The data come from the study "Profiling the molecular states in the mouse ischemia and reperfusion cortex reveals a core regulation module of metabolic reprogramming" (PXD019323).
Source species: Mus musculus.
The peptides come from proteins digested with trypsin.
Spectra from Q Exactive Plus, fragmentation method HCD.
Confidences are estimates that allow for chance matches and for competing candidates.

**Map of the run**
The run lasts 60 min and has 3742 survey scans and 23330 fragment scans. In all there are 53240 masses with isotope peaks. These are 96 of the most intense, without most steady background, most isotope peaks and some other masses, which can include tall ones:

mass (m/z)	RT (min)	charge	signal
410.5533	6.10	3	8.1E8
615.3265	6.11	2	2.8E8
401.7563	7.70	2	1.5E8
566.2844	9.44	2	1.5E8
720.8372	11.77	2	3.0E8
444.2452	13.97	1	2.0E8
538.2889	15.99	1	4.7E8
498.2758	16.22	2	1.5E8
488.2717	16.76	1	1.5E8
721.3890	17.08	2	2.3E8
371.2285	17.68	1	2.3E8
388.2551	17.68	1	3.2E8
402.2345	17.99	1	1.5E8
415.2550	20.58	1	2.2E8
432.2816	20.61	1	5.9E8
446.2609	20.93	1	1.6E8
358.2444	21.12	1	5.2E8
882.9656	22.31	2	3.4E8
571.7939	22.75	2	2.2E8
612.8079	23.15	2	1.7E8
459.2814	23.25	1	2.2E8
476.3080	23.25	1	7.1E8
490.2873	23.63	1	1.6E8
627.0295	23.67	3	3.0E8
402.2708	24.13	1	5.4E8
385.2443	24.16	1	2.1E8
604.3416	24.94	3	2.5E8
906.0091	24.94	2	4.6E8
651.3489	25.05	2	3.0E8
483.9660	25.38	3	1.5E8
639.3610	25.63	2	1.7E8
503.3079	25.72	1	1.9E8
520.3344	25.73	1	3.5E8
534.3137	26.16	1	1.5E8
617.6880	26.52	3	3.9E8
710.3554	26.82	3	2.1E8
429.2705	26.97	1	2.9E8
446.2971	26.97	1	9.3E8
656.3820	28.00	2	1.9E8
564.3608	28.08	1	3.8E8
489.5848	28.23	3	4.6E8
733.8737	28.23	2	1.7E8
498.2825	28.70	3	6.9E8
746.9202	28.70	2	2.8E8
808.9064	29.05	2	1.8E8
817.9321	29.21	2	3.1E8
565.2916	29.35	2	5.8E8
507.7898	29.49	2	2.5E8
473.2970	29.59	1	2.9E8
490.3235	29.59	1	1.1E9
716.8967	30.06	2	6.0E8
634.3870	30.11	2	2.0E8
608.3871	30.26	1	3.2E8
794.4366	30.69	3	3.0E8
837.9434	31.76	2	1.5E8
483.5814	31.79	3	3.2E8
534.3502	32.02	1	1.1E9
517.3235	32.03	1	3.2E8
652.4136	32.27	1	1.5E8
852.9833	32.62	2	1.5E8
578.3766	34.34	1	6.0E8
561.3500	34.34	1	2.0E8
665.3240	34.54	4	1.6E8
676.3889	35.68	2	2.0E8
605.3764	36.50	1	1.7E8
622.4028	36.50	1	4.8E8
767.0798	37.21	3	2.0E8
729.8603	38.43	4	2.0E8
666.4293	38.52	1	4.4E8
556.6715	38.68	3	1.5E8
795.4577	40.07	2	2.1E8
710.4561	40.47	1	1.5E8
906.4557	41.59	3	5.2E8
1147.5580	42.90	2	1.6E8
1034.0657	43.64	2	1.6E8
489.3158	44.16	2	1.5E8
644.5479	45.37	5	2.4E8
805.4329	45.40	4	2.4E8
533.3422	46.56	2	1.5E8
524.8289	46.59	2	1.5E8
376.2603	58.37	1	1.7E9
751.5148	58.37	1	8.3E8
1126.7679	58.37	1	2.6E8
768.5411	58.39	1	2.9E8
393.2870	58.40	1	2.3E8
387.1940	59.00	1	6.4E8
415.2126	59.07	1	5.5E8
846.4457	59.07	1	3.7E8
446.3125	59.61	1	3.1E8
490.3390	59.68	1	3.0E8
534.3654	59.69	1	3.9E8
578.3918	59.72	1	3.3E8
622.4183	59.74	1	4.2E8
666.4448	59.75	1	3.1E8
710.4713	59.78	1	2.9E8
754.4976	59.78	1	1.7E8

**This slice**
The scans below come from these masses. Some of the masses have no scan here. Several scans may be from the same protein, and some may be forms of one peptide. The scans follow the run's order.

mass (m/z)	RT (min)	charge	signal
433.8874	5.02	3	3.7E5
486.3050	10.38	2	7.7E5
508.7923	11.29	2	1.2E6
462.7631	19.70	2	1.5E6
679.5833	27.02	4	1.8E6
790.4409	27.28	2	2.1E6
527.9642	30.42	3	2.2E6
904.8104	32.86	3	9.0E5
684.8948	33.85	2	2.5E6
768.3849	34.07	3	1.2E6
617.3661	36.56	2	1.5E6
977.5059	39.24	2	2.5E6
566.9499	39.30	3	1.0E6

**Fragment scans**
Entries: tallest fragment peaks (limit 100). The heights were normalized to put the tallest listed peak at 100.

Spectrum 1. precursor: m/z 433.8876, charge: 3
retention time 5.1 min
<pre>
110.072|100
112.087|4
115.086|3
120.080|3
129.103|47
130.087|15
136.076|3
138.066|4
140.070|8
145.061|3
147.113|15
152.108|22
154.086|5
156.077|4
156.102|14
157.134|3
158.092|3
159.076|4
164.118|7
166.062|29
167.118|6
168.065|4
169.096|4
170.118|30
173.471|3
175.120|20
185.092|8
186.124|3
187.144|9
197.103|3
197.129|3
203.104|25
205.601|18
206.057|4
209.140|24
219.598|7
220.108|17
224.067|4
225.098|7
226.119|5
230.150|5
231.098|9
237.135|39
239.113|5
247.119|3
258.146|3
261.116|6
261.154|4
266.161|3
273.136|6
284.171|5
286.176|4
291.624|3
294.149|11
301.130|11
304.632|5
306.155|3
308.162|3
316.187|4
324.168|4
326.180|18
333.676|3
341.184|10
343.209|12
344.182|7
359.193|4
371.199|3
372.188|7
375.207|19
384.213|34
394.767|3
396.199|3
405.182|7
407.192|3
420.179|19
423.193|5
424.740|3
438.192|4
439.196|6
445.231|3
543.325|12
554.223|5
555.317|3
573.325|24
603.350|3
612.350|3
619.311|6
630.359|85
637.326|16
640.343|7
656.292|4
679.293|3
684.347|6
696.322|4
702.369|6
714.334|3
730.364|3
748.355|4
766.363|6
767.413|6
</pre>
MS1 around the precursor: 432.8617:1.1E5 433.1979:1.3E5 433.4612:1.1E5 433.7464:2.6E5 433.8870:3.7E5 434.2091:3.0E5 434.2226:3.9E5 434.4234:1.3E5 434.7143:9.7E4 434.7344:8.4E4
Peak annotations: 147.113 is y1, 261.154 is y2, 603.350 is y4, 301.130 is b2, 438.192 is b3, 219.598 is b3++, 129.103 is y1-H2O, 130.087 is y1-NH3, 372.188 is y3-NH3, 420.179 is b3-H2O, 261.116 is b4-H2O++, 304.632 is b5-H2O++, 679.293 is b6-H2O, 273.136 is a2, 110.072 is imm. H, 136.076 is imm. Y
Possible sequences:
- HYHTSAK[+86.0368]QNK | 50%

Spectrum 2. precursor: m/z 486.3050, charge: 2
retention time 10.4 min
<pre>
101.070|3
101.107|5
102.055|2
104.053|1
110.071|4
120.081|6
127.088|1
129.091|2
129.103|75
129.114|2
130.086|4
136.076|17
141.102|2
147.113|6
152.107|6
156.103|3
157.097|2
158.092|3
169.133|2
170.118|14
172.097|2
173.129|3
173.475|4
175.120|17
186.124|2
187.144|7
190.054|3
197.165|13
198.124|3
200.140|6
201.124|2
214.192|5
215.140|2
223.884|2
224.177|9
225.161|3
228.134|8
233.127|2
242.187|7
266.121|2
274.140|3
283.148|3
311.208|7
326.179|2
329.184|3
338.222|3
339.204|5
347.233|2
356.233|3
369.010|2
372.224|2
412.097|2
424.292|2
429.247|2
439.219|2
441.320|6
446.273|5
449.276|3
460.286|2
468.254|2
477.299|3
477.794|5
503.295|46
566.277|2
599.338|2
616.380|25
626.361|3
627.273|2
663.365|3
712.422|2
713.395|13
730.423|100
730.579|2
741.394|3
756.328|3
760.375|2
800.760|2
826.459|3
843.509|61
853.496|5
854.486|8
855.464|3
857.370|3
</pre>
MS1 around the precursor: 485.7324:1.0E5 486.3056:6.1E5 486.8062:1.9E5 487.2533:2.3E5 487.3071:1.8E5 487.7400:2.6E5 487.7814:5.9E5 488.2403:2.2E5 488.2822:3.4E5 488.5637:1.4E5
Peak annotations: 175.120 is y1, 446.273 is y3, 503.295 is y4, 616.380 is y5, 730.423 is y6, 843.509 is y7, 242.187 is b2, 356.233 is b3, 158.092 is y1-NH3, 372.224 is y2-NH3, 429.247 is y3-NH3, 713.395 is y6-NH3, 224.177 is b2-H2O, 225.161 is b2-NH3, 338.222 is b3-H2O, 339.204 is b3-NH3, 101.107 is a1, 214.192 is a2, 477.299 is precursor-H2O++, 477.794 is precursor-NH3++, 200.140 is internal LN-CO, 228.134 is internal LN, 329.184 is internal GGK[+86.0368], 129.114 is imm. R
Possible sequences:
- KLNIGGK[+86.0368]R | 90%

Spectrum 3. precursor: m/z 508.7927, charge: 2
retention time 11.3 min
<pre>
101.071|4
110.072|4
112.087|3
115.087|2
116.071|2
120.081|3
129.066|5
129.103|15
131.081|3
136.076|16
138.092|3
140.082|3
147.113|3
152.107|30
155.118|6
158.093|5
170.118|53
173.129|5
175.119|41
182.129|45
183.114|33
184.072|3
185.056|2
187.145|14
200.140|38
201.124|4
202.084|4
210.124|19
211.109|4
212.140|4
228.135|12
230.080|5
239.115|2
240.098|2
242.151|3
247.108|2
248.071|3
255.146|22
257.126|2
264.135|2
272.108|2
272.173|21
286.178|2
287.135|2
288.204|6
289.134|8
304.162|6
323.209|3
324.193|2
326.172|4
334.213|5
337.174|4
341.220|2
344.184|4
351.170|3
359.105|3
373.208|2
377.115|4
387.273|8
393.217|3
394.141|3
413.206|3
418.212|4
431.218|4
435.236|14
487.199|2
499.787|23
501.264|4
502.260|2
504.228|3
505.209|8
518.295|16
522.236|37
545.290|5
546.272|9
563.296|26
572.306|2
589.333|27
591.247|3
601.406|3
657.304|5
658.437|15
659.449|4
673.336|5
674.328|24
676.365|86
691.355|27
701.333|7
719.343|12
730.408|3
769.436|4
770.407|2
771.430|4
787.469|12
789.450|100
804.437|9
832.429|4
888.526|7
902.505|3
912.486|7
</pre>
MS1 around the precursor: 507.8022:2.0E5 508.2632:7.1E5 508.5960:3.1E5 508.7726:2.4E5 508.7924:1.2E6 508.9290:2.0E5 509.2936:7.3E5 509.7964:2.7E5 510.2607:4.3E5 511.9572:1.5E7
Peak annotations: 175.119 is y1, 304.162 is y2, 518.295 is y3, 589.333 is y4, 676.365 is y5, 789.450 is y6, 888.526 is y7, 228.135 is b2, 341.220 is b3, 158.093 is y1-NH3, 287.135 is y2-NH3, 501.264 is y3-NH3, 572.306 is y4-NH3, 210.124 is b2-H2O, 211.109 is b2-NH3, 323.209 is b3-H2O, 324.193 is b3-NH3, 101.071 is a1, 200.140 is a2, 499.787 is precursor-H2O++, 373.208 is internal SAK[+86.0368], 112.087 is imm. R-NH3
Possible sequences:
- QVLSAK[+86.0368]ER | 90%

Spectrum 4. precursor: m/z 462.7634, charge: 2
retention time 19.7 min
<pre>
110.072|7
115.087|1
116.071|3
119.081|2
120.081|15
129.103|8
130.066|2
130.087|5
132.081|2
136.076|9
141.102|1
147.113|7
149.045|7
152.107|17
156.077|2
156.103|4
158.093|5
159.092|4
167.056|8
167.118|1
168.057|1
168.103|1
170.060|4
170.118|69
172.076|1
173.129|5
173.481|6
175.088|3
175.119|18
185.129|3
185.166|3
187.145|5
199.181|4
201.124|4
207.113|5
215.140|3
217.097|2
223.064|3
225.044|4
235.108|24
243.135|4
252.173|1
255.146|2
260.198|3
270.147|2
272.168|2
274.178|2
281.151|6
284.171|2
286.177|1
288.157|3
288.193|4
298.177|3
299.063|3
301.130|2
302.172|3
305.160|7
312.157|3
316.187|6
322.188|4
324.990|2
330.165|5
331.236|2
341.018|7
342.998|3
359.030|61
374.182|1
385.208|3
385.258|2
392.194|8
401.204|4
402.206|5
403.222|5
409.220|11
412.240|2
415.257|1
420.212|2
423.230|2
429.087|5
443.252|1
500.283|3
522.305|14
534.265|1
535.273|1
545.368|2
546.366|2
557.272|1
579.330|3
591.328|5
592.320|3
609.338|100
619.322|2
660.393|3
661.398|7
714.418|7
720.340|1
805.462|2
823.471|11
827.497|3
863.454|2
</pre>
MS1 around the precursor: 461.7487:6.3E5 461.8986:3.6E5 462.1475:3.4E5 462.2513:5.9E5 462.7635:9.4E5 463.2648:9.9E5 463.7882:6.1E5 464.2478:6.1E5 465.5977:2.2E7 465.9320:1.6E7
Peak annotations: 175.119 is y1, 322.188 is y2, 409.220 is y3, 522.305 is y4, 609.338 is y5, 823.471 is y6, 412.240 is y6++, 316.187 is b2, 403.222 is b3, 302.172 is b5++, 158.093 is y1-NH3, 305.160 is y2-NH3, 392.194 is y3-NH3, 591.328 is y5-H2O, 805.462 is y6-H2O, 298.177 is b2-H2O, 385.208 is b3-H2O, 288.193 is a2, 270.147 is internal SLS-H2O, 288.157 is internal SLS, 415.257 is internal K[+86.0368]SL, 120.081 is imm. F
Possible sequences:
- TK[+86.0368]SLSFR | 90%

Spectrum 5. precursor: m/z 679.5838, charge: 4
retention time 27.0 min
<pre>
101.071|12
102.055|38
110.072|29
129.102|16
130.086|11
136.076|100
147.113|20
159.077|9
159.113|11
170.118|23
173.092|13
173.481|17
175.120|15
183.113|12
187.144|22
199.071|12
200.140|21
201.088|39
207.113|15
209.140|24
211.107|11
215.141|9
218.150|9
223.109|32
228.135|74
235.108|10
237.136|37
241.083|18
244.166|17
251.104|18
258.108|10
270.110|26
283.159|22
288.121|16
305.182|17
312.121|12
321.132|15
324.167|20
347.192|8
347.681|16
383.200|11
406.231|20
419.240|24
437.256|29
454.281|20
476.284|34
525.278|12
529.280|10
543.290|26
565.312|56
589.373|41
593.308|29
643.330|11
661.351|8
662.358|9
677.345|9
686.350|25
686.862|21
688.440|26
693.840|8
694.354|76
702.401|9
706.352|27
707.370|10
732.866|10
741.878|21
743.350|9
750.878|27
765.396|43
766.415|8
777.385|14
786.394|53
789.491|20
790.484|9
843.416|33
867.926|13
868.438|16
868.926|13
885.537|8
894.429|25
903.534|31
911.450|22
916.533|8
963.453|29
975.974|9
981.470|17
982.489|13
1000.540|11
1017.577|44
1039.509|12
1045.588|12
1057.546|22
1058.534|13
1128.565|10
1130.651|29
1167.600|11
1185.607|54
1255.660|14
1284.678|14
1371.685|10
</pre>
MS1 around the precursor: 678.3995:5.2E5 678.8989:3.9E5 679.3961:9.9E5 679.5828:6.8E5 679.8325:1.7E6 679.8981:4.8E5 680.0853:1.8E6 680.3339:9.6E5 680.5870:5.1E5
Peak annotations: 147.113 is y1, 218.150 is y2, 305.182 is y3, 406.231 is y4, 543.290 is y5, 706.352 is y6, 843.416 is y7, 1057.546 is y8, 529.280 is y8++, 1128.565 is y9, 1185.607 is y10, 593.308 is y10++, 1284.678 is y11, 1371.685 is y12, 686.350 is y12++, 750.878 is y13++, 786.394 is y14++, 867.926 is y15++, 911.450 is y16++, 975.974 is y17++, 237.136 is b2, 324.167 is b3, 437.256 is b4, 565.312 is b5, 283.159 is b5++, 694.354 is b6, 347.681 is b6++, 765.396 is b7, 383.200 is b7++, 894.429 is b8, 981.470 is b9, 129.102 is y1-H2O, 130.086 is y1-NH3, 200.140 is y2-H2O, 525.278 is y5-H2O, 1167.600 is y10-H2O, 677.345 is y12-H2O++, 741.878 is y13-H2O++, 777.385 is y14-H2O++, 419.240 is b4-H2O, 963.453 is b9-H2O, 209.140 is a2, 159.077 is internal SA, 173.092 is internal EA-CO, 201.088 is internal EA, 207.113 is internal YA-CO, 223.109 is internal SY-CO, 228.135 is internal VGA, 235.108 is internal YA, 251.104 is internal SY, 258.108 is internal QE, 270.110 is internal AES-H2O, 288.121 is internal AES, 101.071 is imm. Q, 102.055 is imm. E, 110.072 is imm. H, 136.076 is imm. Y
Possible sequences:
- HVSIQEAESYAESVGAK[+86.0368]HYHTSAK | 90%

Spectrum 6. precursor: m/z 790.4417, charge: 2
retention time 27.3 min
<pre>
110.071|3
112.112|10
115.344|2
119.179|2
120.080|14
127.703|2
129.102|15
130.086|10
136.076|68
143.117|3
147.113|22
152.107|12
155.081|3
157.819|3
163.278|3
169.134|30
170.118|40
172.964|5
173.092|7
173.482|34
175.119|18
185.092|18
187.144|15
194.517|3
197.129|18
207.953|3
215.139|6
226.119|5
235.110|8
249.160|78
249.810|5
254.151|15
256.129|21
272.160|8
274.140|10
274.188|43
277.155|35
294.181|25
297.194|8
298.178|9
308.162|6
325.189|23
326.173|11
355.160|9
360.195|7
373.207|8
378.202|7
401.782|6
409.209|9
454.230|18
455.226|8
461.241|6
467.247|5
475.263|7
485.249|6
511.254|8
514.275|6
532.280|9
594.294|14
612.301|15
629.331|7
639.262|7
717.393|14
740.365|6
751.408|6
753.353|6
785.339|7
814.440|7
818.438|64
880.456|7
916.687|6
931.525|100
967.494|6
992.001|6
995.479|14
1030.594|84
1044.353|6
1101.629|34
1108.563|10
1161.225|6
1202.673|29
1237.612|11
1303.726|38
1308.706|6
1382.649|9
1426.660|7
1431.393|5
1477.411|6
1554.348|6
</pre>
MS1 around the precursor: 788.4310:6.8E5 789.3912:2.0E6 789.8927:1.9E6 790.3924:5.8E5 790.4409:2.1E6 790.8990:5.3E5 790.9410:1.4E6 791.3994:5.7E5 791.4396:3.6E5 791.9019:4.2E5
Peak annotations: 175.119 is y1, 274.188 is y2, 717.393 is y5, 818.438 is y6, 931.525 is y7, 1030.594 is y8, 1101.629 is y9, 1202.673 is y10, 1303.726 is y11, 277.155 is b2, 378.202 is b3, 360.195 is b3-H2O, 461.241 is b4-H2O, 532.280 is b5-H2O, 249.160 is a2, 155.081 is internal TA-H2O, 173.092 is internal TA, 187.144 is internal LT-CO, 197.129 is internal LT-H2O, 215.139 is internal LT, 254.151 is internal TAV-H2O, 256.129 is internal TTA-H2O, 272.160 is internal TAV, 274.140 is internal TTA, 373.207 is internal TTAV, 136.076 is imm. Y
Possible sequences:
- YLTTAVITNK[+86.0368]DVR | 90%

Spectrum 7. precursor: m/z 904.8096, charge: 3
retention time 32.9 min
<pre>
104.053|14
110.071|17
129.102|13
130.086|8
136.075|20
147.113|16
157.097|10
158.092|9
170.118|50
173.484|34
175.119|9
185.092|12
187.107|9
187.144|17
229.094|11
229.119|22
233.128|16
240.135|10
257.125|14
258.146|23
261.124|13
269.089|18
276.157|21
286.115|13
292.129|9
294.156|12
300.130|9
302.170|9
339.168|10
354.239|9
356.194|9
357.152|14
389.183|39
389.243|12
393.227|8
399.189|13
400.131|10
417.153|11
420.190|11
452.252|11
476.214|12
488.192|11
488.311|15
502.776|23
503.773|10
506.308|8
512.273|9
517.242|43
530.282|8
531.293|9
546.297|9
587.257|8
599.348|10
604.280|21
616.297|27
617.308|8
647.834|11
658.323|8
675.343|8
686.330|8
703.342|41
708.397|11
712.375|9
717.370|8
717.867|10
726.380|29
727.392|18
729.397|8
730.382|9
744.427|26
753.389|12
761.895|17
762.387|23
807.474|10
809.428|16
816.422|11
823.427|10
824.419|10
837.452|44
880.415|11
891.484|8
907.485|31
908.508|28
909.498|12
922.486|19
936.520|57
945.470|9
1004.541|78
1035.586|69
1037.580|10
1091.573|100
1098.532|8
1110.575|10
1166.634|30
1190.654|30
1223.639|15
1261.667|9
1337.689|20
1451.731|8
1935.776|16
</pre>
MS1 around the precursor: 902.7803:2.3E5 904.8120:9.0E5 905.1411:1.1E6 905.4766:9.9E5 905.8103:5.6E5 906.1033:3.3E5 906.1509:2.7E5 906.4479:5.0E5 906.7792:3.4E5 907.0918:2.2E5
Peak annotations: 147.113 is y1, 276.157 is y2, 389.243 is y3, 488.311 is y4, 744.427 is y6, 907.485 is y7, 1004.541 is y8, 502.776 is y8++, 1091.573 is y9, 546.297 is y9++, 1190.654 is y10, 1261.667 is y11, 229.119 is b2, 530.282 is b4, 837.452 is b7, 936.520 is b8, 1035.586 is b9, 1166.634 is b10, 1223.639 is b11, 1337.689 is b12, 1451.731 is b13, 726.380 is b13++, 761.895 is b14++, 129.102 is y1-H2O, 130.086 is y1-NH3, 258.146 is y2-H2O, 599.348 is y5-NH3, 727.392 is y6-NH3, 512.273 is b4-H2O, 717.370 is b13-H2O++, 717.867 is b13-NH3++, 753.389 is b14-NH3++, 157.097 is internal SP-CO, 185.092 is internal SP, 187.107 is internal VS, 229.094 is internal NN, 233.128 is internal PY-CO, 257.125 is internal QQ, 261.124 is internal PY, 286.115 is internal GNN, 292.129 is internal YQ, 294.156 is internal GHV, 300.130 is internal NNA, 302.170 is internal SK[+86.0368], 356.194 is internal QQV, 357.152 is internal GNNA, 389.183 is internal PYQ, 393.227 is internal GHVV, 417.153 is internal MGNN, 420.190 is internal YQQ, 476.214 is internal SPYQ, 517.242 is internal PYQQ, 729.397 is internal PYQQVI, 104.053 is imm. M, 110.071 is imm. H, 136.075 is imm. Y
Possible sequences:
- IDSK[+86.0368]LGHVVMGNNAVSPYQQVIEK | 90%

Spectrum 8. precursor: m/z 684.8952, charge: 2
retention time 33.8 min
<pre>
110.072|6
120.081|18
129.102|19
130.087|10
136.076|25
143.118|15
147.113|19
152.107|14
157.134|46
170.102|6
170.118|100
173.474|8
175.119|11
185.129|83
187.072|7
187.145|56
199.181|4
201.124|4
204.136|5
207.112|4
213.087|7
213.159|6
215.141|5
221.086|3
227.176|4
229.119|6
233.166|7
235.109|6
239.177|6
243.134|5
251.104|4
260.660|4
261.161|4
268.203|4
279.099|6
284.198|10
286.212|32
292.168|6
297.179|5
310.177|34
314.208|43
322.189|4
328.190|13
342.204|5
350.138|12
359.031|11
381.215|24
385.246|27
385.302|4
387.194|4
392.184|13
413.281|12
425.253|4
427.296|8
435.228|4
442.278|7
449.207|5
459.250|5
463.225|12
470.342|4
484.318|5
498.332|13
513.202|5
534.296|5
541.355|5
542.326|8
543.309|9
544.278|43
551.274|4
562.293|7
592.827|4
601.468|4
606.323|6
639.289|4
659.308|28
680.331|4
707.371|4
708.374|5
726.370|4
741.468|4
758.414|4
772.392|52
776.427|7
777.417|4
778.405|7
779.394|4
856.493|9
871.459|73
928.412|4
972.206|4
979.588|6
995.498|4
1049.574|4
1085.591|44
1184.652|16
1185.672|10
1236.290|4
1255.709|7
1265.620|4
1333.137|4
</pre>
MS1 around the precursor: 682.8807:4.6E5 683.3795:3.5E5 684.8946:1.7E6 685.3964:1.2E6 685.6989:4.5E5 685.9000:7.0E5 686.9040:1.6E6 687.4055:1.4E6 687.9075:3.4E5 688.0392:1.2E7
Peak annotations: 147.113 is y1, 310.177 is y2, 381.215 is y3, 544.278 is y4, 659.308 is y5, 772.392 is y6, 871.459 is y7, 1085.591 is y8, 1184.652 is y9, 592.827 is y9++, 1255.709 is y10, 185.129 is b2, 284.198 is b3, 498.332 is b4, 129.102 is y1-H2O, 130.087 is y1-NH3, 292.168 is y2-H2O, 534.296 is y8-H2O++, 157.134 is a2, 201.124 is internal LD-CO, 207.112 is internal YA-CO, 213.159 is internal VL, 229.119 is internal LD, 235.109 is internal YA, 251.104 is internal DY-CO, 279.099 is internal DY, 286.212 is internal VK[+86.0368]-CO, 314.208 is internal VK[+86.0368], 328.190 is internal VLD, 350.138 is internal DYA, 385.246 is internal AVK[+86.0368], 392.184 is internal LDY, 413.281 is internal VK[+86.0368]V, 427.296 is internal K[+86.0368]VL, 484.318 is internal AVK[+86.0368]V, 513.202 is internal DYAY, 136.076 is imm. Y
Possible sequences:
- IAVK[+86.0368]VLDYAYK | 90%

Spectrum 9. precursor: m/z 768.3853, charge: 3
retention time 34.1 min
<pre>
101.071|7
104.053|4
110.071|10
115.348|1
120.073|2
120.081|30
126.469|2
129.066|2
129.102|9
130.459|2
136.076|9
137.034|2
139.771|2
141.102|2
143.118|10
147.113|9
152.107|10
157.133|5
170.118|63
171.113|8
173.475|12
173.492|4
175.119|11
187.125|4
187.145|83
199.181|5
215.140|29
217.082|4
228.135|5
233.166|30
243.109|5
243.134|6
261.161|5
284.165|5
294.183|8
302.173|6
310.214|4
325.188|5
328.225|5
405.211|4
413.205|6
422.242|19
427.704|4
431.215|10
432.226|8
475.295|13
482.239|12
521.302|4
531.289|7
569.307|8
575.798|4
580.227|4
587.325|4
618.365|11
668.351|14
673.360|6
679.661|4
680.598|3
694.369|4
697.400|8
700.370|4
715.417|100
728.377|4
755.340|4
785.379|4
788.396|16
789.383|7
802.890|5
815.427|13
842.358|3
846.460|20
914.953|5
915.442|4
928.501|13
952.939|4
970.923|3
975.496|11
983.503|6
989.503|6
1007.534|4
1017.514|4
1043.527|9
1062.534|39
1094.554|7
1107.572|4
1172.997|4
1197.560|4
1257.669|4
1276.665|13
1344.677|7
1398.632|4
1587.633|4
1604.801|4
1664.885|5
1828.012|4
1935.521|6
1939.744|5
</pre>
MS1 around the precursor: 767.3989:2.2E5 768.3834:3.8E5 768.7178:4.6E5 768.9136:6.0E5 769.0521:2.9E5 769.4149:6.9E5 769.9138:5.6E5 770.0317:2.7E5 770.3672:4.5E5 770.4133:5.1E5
Peak annotations: 175.119 is y1, 432.226 is y3, 531.289 is y4, 668.351 is y5, 815.427 is y6, 928.501 is y7, 1043.527 is y8, 1257.669 is y9, 1344.677 is y10, 1604.801 is y12, 802.890 is y12++, 215.140 is b2, 328.225 is b3, 728.377 is y11-H2O++, 914.953 is y14-H2O++, 915.442 is y14-NH3++, 310.214 is b3-H2O, 187.145 is a2, 413.205 is internal ESK[+86.0368]-H2O, 431.215 is internal ESK[+86.0368], 101.071 is imm. Q, 104.053 is imm. M, 110.071 is imm. H, 120.081 is imm. F
Possible sequences:
- TLLEQNMESK[+86.0368]DLFHVEQR | 90%

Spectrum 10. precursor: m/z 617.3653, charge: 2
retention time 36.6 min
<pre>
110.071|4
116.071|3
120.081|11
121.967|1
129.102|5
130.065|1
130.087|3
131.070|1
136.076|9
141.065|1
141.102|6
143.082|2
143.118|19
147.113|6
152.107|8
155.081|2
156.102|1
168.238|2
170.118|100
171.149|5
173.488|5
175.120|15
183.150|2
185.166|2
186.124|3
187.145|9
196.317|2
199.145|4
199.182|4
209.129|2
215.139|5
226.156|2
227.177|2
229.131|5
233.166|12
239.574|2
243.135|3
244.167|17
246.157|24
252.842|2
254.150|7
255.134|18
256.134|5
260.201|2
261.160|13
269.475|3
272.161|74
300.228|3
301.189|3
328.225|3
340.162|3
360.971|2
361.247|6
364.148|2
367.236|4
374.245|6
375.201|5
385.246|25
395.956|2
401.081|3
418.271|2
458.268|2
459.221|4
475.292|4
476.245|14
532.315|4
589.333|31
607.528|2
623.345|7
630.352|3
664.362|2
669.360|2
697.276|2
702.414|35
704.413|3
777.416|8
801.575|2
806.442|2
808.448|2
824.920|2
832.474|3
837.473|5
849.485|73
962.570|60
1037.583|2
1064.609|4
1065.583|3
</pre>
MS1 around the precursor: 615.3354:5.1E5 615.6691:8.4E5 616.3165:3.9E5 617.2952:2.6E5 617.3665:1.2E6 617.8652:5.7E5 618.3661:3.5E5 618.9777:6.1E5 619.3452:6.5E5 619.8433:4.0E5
Peak annotations: 175.120 is y1, 246.157 is y2, 375.201 is y3, 476.245 is y4, 589.333 is y5, 702.414 is y6, 849.485 is y7, 962.570 is y8, 272.161 is b2, 385.246 is b3, 532.315 is b4, 229.131 is y2-NH3, 459.221 is y4-NH3, 254.150 is b2-H2O, 255.134 is b2-NH3, 367.236 is b3-H2O, 244.167 is a2, 187.145 is internal LT-CO, 199.182 is internal IL-CO, 215.139 is internal LT, 227.177 is internal IL, 233.166 is internal LF-CO, 261.160 is internal LF, 300.228 is internal K[+86.0368]L-CO, 328.225 is internal K[+86.0368]L, 374.245 is internal LFI, 475.292 is internal K[+86.0368]LF, 120.081 is imm. F
Possible sequences:
- GK[+86.0368]LFILTEAR | 90%

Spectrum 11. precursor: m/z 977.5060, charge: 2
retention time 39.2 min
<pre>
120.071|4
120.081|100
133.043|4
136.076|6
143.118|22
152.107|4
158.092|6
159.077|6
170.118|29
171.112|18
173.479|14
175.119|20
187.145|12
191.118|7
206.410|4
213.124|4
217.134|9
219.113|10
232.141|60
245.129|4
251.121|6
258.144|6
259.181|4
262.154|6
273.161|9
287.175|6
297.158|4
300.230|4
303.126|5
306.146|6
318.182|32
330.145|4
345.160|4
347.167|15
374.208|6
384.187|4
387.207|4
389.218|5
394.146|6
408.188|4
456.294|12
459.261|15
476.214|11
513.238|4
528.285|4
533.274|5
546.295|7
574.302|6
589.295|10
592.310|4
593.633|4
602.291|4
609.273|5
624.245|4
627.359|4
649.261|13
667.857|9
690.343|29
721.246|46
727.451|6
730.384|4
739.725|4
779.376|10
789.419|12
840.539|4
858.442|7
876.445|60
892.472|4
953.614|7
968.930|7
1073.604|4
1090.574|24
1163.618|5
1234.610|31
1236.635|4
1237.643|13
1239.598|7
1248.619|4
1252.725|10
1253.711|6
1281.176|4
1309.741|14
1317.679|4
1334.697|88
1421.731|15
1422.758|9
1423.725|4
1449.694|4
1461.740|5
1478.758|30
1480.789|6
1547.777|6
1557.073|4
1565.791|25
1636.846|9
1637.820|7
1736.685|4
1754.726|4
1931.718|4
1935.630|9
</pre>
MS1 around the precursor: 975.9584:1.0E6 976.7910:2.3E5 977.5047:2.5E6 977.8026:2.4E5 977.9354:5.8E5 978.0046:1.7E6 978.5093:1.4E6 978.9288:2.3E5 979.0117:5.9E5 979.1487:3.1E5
Peak annotations: 175.119 is y1, 232.141 is y2, 347.167 is y3, 476.214 is y4, 589.295 is y5, 690.343 is y6, 789.419 is y7, 876.445 is y8, 1090.574 is y9, 1237.643 is y10, 1334.697 is y11, 667.857 is y11++, 1421.731 is y12, 1478.758 is y13, 1565.791 is y14, 171.112 is b2, 318.182 is b3, 389.218 is b4, 533.274 is b6, 158.092 is y1-NH3, 330.145 is y3-NH3, 858.442 is y8-H2O, 1317.679 is y11-NH3, 1547.777 is y14-H2O, 602.291 is b7-H2O, 574.302 is b11-H2O++, 143.118 is a2, 159.077 is internal AS, 191.118 is internal FA-CO, 217.134 is internal PF-CO, 219.113 is internal FA, 245.129 is internal PF, 306.146 is internal FAS, 459.261 is internal PFK[+86.0368], 546.295 is internal SPFK[+86.0368], 120.081 is imm. F
Possible sequences:
- GIFASGSPFK[+86.0368]SVTLEDGR | 90%

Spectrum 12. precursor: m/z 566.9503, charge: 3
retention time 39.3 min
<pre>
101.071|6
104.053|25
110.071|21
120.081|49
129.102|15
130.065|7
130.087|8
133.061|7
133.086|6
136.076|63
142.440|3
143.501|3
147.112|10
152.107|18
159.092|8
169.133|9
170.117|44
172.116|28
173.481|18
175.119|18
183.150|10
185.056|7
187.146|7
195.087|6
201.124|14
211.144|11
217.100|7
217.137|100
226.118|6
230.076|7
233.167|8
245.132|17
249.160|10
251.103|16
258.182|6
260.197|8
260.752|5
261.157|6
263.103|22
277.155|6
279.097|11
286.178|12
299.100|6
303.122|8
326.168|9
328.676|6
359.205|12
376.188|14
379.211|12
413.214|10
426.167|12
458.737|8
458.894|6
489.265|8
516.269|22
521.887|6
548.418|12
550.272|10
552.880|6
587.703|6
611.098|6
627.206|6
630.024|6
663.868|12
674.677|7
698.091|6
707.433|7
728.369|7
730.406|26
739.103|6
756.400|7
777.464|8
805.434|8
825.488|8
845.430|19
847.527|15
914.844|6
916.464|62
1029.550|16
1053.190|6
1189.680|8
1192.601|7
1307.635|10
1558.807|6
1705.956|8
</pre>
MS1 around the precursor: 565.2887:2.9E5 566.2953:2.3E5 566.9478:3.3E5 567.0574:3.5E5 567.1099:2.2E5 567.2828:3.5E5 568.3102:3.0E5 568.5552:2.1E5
Peak annotations: 175.119 is y1, 379.211 is y3, 516.269 is y4, 730.406 is y5, 845.430 is y6, 916.464 is y7, 458.737 is y7++, 1029.550 is y8, 1192.601 is y9, 1307.635 is y10, 245.132 is b2, 217.137 is a2, 195.087 is internal HG, 249.160 is internal YL-CO, 251.103 is internal DY-CO, 263.103 is internal FD, 277.155 is internal YL, 279.097 is internal DY, 376.188 is internal LFD, 426.167 is internal FDY, 104.053 is imm. M, 110.071 is imm. H, 120.081 is imm. F, 136.076 is imm. Y
Possible sequences:
- MLFDYLADK[+86.0368]HGFR | 90%

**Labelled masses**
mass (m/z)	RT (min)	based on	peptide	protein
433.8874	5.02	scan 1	HYHTSAK[+86.0368]QNK (only a guess)	Rab21, if the peptide is right
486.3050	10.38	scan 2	KLNIGGK[+86.0368]R	Rab21
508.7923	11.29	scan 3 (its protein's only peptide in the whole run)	QVLSAK[+86.0368]ER	Tpd52l1 (rests on one peptide)
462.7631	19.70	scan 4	TK[+86.0368]SLSFR	Eif3e
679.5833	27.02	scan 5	HVSIQEAESYAESVGAK[+86.0368]HYHTSAK	Rab21
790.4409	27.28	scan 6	YLTTAVITNK[+86.0368]DVR	Eif3e
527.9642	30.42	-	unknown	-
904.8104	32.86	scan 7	IDSK[+86.0368]LGHVVMGNNAVSPYQQVIEK	Eif3e
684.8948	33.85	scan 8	IAVK[+86.0368]VLDYAYK	Me3
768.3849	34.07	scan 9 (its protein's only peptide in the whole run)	TLLEQNMESK[+86.0368]DLFHVEQR	Ccdc88a (rests on one peptide)
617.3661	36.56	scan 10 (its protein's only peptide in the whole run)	GK[+86.0368]LFILTEAR	Iars1 (rests on one peptide)
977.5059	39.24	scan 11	GIFASGSPFK[+86.0368]SVTLEDGR	Me3
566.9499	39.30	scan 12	MLFDYLADK[+86.0368]HGFR	Eif3e

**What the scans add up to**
- Scans 2 and 5: 2 peptides of Ras-related protein Rab-21 (Rab21, P35282). These scans cover residues 58-65 and 139-162 of its 222 residues. Scan 1 may belong here too.
- Scans 4, 6, 7 and 12: 4 peptides of Eukaryotic translation initiation factor 3 subunit E (Eif3e, P60229). These scans cover residues 112-124, 256-268 and 384-414 of its 445 residues.
- Scans 8 and 11: 2 peptides of NADP-dependent malic enzyme, mitochondrial (Me3, Q8BMF3). These scans cover residues 463-480 and 548-558 of its 604 residues.